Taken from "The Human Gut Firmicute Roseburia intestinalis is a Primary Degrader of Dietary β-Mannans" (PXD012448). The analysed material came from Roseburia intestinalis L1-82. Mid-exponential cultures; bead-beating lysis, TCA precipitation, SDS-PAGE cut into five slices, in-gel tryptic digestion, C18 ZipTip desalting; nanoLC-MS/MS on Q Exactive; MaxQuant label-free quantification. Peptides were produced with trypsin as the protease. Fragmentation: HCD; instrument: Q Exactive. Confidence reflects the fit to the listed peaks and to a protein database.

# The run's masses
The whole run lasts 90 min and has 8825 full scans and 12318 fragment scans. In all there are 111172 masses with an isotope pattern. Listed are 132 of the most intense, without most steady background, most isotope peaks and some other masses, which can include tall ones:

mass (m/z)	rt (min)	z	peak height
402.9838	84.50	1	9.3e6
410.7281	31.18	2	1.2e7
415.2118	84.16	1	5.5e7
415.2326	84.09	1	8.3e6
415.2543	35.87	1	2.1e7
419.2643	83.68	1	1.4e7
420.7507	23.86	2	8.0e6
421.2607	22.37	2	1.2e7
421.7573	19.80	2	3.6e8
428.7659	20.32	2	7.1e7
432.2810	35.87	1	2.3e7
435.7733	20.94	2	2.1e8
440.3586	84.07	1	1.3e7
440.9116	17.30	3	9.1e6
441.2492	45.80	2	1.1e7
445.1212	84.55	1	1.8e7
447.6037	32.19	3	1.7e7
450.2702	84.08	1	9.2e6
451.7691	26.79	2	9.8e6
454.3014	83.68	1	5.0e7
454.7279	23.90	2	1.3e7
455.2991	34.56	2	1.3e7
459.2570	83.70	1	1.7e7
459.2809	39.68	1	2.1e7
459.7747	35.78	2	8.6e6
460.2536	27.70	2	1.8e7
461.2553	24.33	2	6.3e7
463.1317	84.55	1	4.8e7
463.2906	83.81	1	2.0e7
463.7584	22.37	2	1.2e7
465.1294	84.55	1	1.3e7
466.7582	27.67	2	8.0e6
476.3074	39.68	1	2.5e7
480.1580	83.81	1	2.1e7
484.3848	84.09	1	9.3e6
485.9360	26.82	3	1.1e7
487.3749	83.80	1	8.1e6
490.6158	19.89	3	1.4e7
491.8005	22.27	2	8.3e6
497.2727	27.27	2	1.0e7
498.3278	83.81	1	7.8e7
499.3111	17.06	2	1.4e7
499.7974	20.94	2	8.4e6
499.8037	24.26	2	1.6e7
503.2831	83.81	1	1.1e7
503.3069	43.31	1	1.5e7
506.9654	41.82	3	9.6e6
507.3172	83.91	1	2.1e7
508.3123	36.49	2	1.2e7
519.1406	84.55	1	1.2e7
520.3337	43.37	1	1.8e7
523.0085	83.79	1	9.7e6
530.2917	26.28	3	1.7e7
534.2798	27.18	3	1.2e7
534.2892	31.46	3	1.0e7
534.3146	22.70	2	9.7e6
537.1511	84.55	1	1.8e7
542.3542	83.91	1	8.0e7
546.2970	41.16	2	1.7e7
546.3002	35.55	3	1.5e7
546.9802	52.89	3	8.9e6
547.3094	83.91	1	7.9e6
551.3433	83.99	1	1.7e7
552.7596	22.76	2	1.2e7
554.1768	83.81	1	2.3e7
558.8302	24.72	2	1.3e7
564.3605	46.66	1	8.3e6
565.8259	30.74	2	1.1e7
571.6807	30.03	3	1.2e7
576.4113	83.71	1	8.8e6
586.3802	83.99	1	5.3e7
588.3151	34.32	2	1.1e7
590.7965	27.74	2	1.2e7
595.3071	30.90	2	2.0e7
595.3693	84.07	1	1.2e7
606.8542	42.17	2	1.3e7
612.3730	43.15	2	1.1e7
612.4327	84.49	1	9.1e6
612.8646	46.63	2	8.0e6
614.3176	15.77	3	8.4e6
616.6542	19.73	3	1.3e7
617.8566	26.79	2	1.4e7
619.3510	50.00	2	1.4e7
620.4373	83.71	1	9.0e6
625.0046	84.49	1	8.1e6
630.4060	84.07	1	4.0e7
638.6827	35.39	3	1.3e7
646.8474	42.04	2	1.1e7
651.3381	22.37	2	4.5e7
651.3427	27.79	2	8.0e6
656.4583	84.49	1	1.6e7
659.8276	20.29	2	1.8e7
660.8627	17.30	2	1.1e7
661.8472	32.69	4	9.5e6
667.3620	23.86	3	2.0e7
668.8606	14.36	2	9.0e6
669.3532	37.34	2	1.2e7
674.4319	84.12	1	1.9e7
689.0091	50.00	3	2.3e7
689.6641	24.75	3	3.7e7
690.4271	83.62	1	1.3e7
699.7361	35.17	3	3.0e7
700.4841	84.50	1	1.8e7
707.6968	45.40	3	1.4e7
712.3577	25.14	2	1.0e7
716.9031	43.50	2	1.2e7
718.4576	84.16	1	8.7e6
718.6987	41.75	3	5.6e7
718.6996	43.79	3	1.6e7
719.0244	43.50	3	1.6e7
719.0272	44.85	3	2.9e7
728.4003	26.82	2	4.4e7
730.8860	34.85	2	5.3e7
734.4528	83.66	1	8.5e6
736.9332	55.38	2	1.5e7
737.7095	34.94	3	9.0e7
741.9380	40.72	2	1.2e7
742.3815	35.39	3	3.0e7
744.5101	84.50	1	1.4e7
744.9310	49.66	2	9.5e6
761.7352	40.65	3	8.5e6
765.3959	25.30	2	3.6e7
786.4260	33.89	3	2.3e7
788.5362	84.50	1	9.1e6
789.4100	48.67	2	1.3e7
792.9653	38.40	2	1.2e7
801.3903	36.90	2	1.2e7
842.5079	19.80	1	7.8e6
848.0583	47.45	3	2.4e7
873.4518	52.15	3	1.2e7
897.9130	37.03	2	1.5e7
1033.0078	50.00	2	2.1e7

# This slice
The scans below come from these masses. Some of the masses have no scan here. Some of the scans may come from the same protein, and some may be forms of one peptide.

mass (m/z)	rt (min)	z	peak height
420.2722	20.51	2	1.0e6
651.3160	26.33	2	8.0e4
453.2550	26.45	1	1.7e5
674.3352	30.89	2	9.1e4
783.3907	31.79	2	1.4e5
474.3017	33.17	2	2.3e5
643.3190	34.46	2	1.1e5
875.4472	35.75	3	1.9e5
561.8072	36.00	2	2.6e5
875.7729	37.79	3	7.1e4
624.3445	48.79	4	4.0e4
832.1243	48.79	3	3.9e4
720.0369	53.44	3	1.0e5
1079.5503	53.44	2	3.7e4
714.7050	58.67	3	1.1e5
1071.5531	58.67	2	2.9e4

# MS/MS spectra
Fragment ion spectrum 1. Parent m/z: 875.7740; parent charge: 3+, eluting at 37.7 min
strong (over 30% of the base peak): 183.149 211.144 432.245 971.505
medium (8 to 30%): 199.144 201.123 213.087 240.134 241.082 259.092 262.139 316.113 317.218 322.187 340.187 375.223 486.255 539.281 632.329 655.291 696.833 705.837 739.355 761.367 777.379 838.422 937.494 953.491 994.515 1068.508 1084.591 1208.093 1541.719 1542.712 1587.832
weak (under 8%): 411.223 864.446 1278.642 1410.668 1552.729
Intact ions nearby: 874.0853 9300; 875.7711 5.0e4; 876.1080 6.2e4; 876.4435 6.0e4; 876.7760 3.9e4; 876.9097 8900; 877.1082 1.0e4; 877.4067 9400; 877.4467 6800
Likeliest peptide: M[+15.9949]LGVHGQVVGTEEGMIPLEAEN[+0.9840]GIK (prob. 0.90)
Identified fragments:
y3: 317.218
y4: 432.245
y6: 632.329
y7: 761.367
y9: 971.505
y9²⁺: 486.255
y10: 1084.591
b7: 739.355
b8: 838.422
b9: 937.494
b10: 994.515
b14: 1410.668
b14²⁺: 705.837
b15: 1541.719
y9-H2O: 953.491
b11-H2O²⁺: 539.281
b14-H2O²⁺: 696.833
IP-CO internal: 183.149
VV internal: 199.144
IP internal: 211.144
EE-H2O internal: 241.082
EE internal: 259.092
EEG internal: 316.113
PLE internal: 340.187
PLEA internal: 411.223
PLEAEN[+0.9840] internal: 655.291
b15 iso1: 1542.712

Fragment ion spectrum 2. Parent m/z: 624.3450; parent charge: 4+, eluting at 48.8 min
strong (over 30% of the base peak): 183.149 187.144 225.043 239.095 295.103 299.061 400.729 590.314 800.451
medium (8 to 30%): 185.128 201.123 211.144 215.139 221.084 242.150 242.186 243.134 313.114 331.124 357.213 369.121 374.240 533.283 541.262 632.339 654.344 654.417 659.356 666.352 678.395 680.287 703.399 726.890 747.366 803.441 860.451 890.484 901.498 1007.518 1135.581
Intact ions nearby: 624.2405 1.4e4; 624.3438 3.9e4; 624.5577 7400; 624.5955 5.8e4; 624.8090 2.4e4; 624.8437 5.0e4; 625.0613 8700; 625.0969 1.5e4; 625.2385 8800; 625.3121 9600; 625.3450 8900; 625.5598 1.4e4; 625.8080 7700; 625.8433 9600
Likeliest peptide: LALKDLFKEGSDYITPISENIK (prob. 0.90)
Identified fragments:
y3: 374.240
y5: 590.314
y6: 703.399
y7: 800.451
y7²⁺: 400.729
y8: 901.498
b2: 185.128
b6: 654.417
b12²⁺: 659.356
y2-H2O: 242.186
y3-NH3: 357.213
SEN-H2O internal: 313.114
SEN internal: 331.124
PISEN internal: 541.262
PISENI internal: 654.344

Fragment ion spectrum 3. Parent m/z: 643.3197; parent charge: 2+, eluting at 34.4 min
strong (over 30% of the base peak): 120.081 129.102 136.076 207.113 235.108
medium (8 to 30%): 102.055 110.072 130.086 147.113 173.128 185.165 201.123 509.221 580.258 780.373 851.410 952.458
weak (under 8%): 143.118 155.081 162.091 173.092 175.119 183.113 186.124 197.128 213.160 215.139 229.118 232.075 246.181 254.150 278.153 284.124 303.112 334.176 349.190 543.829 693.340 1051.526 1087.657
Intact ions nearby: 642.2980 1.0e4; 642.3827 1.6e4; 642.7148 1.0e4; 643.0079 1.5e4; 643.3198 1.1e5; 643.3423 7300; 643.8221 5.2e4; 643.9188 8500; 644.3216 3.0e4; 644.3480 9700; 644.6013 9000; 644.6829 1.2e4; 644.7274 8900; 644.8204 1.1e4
Likeliest peptide: SFVTASLAC[+57.0215]AMK (prob. 0.99)
Identified fragments:
y1: 147.113
y2: 278.153
y3: 349.190
y4: 509.221
y5: 580.258
y6: 693.340
y7: 780.373
y8: 851.410
y9: 952.458
y10: 1051.526
b2: 235.108
b3: 334.176
y1-H2O: 129.102
y1-NH3: 130.086
a2: 207.113
TA-H2O internal: 155.081
TA internal: 173.092
VT-CO internal: 173.128
VT-H2O internal: 183.113
VT internal: 201.123
AC[+57.0215] internal: 232.075
AC[+57.0215]A internal: 303.112
Imm-F: 120.081

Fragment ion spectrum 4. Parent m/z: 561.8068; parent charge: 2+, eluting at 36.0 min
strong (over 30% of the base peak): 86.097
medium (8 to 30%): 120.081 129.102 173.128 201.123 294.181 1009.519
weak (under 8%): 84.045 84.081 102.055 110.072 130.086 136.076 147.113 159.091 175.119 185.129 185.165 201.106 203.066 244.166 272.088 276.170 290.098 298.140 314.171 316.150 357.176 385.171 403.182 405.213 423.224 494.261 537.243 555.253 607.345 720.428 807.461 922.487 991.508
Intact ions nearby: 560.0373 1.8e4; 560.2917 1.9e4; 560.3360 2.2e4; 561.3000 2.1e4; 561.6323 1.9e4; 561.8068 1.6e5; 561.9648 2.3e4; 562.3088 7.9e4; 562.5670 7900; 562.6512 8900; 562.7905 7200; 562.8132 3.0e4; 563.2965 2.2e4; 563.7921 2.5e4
Likeliest peptide: ISDSLIAEFK (prob. 0.99)
Identified fragments:
y1: 147.113
y2: 294.181
y3: 423.224
y4: 494.261
y5: 607.345
y6: 720.428
y7: 807.461
y8: 922.487
y9: 1009.519
b2: 201.123
b3: 316.150
b4: 403.182
y1-H2O: 129.102
y1-NH3: 130.086
y2-H2O: 276.170
y3-H2O: 405.213
y9-H2O: 991.508
b3-H2O: 298.140
b4-H2O: 385.171
a2: 173.128
IA internal: 185.129
SD internal: 203.066
SDS-H2O internal: 272.088
SDS internal: 290.098
IAE internal: 314.171
Imm-E-H2O: 84.045
Imm-K-NH3: 84.081
Imm-L/I: 86.097
Imm-E: 102.055
Imm-F: 120.081

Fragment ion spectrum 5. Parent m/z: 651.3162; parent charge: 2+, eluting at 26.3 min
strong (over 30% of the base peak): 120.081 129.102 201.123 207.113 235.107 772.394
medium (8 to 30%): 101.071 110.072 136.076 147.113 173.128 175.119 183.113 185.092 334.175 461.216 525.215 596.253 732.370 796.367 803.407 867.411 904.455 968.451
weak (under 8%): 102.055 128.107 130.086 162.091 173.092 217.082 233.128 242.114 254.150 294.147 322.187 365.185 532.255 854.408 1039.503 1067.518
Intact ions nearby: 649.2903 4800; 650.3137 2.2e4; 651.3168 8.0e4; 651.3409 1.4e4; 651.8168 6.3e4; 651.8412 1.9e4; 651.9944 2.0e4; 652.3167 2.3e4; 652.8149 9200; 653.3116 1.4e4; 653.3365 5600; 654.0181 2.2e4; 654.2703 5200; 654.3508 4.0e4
Against scan 3, the neutral mass is about 15.99 Da heavier. Shared peaks include scan 3's b2, b3 and y1. Shifted by that mass: scan 3's y2 to 294.147, y3 to 365.185, y4 to 525.215, y5 to 596.253, y7 to 796.367.
Likeliest peptide: SFVTASLAC[+57.0215]AM[+15.9949]K (prob. 0.99)
Identified fragments:
y1: 147.113
y2: 294.147
y3: 365.185
y4: 525.215
y5: 596.253
y7: 796.367
y8: 867.411
y9: 968.451
y10: 1067.518
b2: 235.107
b3: 334.175
y1-H2O: 129.102
y1-NH3: 130.086
y4-CH4SO: 461.216
y5-CH4SO: 532.255
y7-CH4SO: 732.370
y8-CH4SO: 803.407
y9-CH4SO: 904.455
a2: 207.113
TA internal: 173.092
VT-CO internal: 173.128
VT-H2O internal: 183.113
VT internal: 201.123
Imm-F: 120.081

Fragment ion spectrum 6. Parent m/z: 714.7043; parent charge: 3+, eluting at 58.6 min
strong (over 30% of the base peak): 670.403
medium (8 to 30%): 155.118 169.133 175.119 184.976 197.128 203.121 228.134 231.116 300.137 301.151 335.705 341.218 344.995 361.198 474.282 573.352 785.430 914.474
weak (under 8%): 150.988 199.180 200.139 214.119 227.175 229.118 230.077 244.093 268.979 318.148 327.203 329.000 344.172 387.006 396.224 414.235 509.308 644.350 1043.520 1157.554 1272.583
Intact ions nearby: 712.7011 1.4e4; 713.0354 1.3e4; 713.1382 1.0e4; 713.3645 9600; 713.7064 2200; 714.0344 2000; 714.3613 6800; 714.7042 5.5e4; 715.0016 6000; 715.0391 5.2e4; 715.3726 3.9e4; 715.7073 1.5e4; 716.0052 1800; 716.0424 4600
Likeliest peptide: VMSVNLLLDNEEDPVIWR (prob. 0.99)
Identified fragments:
y1: 175.119
y2: 361.198
y3: 474.282
y4: 573.352
y5: 670.403
y5²⁺: 335.705
y6: 785.430
y7: 914.474
y8: 1043.520
y9: 1157.554
y10: 1272.583
b2: 231.116
b3: 318.148
b6: 644.350
y2-NH3: 344.172
b3-H2O: 300.137
a2: 203.121
PV-CO internal: 169.133
PV internal: 197.128
LL-CO internal: 199.180
NL-CO internal: 200.139
VN internal: 214.119
LL internal: 227.175
NL internal: 228.134
LD internal: 229.118
DN internal: 230.077
NE internal: 244.093
SVN internal: 301.151
VNL internal: 327.203
NLL internal: 341.218
SVNL internal: 414.235

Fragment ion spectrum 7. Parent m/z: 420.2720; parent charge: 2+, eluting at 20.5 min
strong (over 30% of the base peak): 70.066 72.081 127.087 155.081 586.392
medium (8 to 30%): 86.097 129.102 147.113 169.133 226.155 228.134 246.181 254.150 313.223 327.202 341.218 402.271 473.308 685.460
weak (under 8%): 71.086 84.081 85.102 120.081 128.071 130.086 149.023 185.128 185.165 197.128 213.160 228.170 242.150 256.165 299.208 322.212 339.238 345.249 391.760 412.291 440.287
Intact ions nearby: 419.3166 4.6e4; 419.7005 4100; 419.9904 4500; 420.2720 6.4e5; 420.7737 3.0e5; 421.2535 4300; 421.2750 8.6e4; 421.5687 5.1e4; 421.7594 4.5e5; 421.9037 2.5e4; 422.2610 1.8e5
Likeliest peptide: GPVIAGVVK (prob. 0.99)
Identified fragments:
y1: 147.113
y2: 246.181
y3: 345.249
y4: 402.271
y5: 473.308
y6: 586.392
y7: 685.460
y8²⁺: 391.760
b2: 155.081
b3: 254.150
y1-H2O: 129.102
y1-NH3: 130.086
y2-H2O: 228.170
a2: 127.087
a3: 226.155
PV-CO internal: 169.133
IA internal: 185.128
VI-CO internal: 185.165
PV internal: 197.128
VI internal: 213.160
AGV internal: 228.134
IAG internal: 242.150
GVV internal: 256.165
AGVV internal: 327.202
VIAG internal: 341.218
Imm-P: 70.066
Imm-V: 72.081
Imm-K-NH3: 84.081
Imm-L/I: 86.097

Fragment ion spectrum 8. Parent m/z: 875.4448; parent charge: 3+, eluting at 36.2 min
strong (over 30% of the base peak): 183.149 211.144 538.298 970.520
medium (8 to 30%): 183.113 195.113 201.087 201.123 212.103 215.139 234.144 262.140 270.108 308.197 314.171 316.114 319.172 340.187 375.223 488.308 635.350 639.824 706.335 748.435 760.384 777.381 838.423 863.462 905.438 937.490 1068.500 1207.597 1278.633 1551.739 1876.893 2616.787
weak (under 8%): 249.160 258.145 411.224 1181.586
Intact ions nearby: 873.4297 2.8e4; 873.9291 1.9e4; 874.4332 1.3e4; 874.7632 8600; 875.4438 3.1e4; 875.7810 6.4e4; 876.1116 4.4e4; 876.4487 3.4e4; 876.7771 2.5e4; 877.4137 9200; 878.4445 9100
Relative to scan 1, the neutral mass is about 0.99 Da lighter. The peaks in common include scan 1's b8 and b9. Moved by the same mass: scan 1's y7 to 760.384, y9 to 970.520.
Likeliest peptide: M[+15.9949]LGVHGQVVGTEEGMIPLEAENGIK (prob. 0.60)
Identified fragments:
y7: 760.384
y9: 970.520
b8: 838.423
b9: 937.490
b12-NH3: 1207.597

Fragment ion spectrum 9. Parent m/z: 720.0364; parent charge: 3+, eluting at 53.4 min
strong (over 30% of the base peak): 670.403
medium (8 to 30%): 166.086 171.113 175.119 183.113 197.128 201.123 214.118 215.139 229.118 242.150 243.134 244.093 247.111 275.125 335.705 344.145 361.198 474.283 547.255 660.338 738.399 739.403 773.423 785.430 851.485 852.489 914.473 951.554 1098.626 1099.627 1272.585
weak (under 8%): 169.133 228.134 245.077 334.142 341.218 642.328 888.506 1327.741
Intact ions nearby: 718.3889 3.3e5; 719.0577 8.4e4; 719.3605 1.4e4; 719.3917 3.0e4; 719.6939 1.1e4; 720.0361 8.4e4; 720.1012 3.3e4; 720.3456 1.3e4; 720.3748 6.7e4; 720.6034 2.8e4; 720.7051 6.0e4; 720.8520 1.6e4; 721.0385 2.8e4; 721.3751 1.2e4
Relative to scan 6, the neutral mass is about 16.00 Da heavier. Shared peaks include scan 6's y1, y2, y3, y5, y5²⁺, y6, y7 and y10. Shifted by that mass: that scan's b2 to 247.111, b3 to 334.142, b6 to 660.338.
Likeliest peptide: VM[+15.9949]SVNLLLDNEEDPVIWR (prob. 0.99)
Identified fragments:
y1: 175.119
y2: 361.198
y3: 474.283
y5: 670.403
y5²⁺: 335.705
y6: 785.430
y7: 914.473
y10: 1272.585
b2: 247.111
b3: 334.142
b5: 547.255
b6: 660.338
b7: 773.423
b2-CH4SO: 183.113
b6-H2O: 642.328
PV-CO internal: 169.133
PV internal: 197.128
LD-CO internal: 201.123
VN internal: 214.118
NL internal: 228.134
LD internal: 229.118
NE internal: 244.093
ED internal: 245.077
NLL internal: 341.218

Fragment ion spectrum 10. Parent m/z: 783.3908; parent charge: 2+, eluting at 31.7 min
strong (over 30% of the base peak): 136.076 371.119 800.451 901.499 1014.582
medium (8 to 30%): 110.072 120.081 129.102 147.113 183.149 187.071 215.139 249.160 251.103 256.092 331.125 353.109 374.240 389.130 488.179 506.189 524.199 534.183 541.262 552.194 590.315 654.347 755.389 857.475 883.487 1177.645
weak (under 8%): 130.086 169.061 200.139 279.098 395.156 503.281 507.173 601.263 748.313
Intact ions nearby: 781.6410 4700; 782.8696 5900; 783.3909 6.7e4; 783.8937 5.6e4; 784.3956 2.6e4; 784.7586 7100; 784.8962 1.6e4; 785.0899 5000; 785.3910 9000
Compared with scan 2, the neutral mass is about 928.58 Da lighter. The peaks in common include that scan's y3, y5, y7 and y8.
Likeliest peptide: EGSDYITPISENIK (prob. 0.99)
Identified fragments:
y1: 147.113
y3: 374.240
y4: 503.281
y5: 590.315
y7: 800.451
y8: 901.499
y9: 1014.582
y10: 1177.645
b2: 187.071
b4: 389.130
b5: 552.194
y1-H2O: 129.102
y1-NH3: 130.086
y8-H2O: 883.487
b2-H2O: 169.061
b3-H2O: 256.092
b4-H2O: 371.119
b5-H2O: 534.183
b7-H2O: 748.313
a5: 524.199
IT internal: 215.139
DY-CO internal: 251.103
DY internal: 279.098
SEN internal: 331.125
PISEN internal: 541.262
PISENI internal: 654.347
Imm-Y: 136.076

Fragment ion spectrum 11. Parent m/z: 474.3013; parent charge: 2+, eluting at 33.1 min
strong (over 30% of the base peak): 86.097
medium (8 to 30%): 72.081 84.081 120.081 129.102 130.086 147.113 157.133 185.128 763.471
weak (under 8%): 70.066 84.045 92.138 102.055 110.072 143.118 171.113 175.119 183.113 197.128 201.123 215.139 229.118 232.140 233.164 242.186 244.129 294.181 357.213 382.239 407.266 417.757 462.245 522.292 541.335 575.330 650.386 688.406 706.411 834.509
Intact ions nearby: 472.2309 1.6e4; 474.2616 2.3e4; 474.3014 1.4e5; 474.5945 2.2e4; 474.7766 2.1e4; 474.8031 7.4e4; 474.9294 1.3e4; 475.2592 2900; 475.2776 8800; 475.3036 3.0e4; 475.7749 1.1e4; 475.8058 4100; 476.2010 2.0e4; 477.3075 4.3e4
Likeliest peptide: LALKDLFK (prob. 0.99)
Identified fragments:
y1: 147.113
y2: 294.181
y3: 407.266
y4: 522.292
y5: 650.386
y6: 763.471
y6²⁺: 382.239
y7: 834.509
y7²⁺: 417.757
b2: 185.128
b5: 541.335
y1-H2O: 129.102
y1-NH3: 130.086
a2: 157.133
DL-CO internal: 201.123
DL internal: 229.118
LK internal: 242.186
KD internal: 244.129
LKD internal: 357.213
Imm-K-NH3: 84.081
Imm-L/I: 86.097
Imm-F: 120.081

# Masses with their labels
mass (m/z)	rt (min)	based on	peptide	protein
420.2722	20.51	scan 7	GPVIAGVVK	apbC
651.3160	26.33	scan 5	SFVTASLAC[+57.0215]AM[+15.9949]K	apbC
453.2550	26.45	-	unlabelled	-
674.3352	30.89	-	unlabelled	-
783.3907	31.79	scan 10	EGSDYITPISENIK	rsiV
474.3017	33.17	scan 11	LALKDLFK	rsiV
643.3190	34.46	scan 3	SFVTASLAC[+57.0215]AMK	apbC
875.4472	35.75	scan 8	M[+15.9949]LGVHGQVVGTEEGMIPLEAENGIK (uncertain)	apbC, if the peptide is right
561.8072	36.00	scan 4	ISDSLIAEFK	rsiV
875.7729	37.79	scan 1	M[+15.9949]LGVHGQVVGTEEGMIPLEAEN[+0.9840]GIK	apbC
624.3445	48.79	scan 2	LALKDLFKEGSDYITPISENIK	rsiV
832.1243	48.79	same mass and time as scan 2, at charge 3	LALKDLFKEGSDYITPISENIK	rsiV
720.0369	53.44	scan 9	VM[+15.9949]SVNLLLDNEEDPVIWR	apbC
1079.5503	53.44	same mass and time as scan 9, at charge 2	VM[+15.9949]SVNLLLDNEEDPVIWR	apbC
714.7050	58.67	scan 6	VMSVNLLLDNEEDPVIWR	apbC
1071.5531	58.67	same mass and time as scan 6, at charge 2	VMSVNLLLDNEEDPVIWR	apbC

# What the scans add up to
- Scans 1, 3, 5, 6, 7 and 9: 4 peptides of Iron-sulfur cluster carrier protein (apbC, A0AAQ2Z8T2). These scans cover residues 58-69 and 90-141 of its 286 residues. Scan 8 may belong here too.
- Scans 2, 4, 10 and 11: 4 peptides of Anti-sigma-V factor RsiV (rsiV, C7G713). These scans cover residues 142-151 and 206-227 of its 302 residues.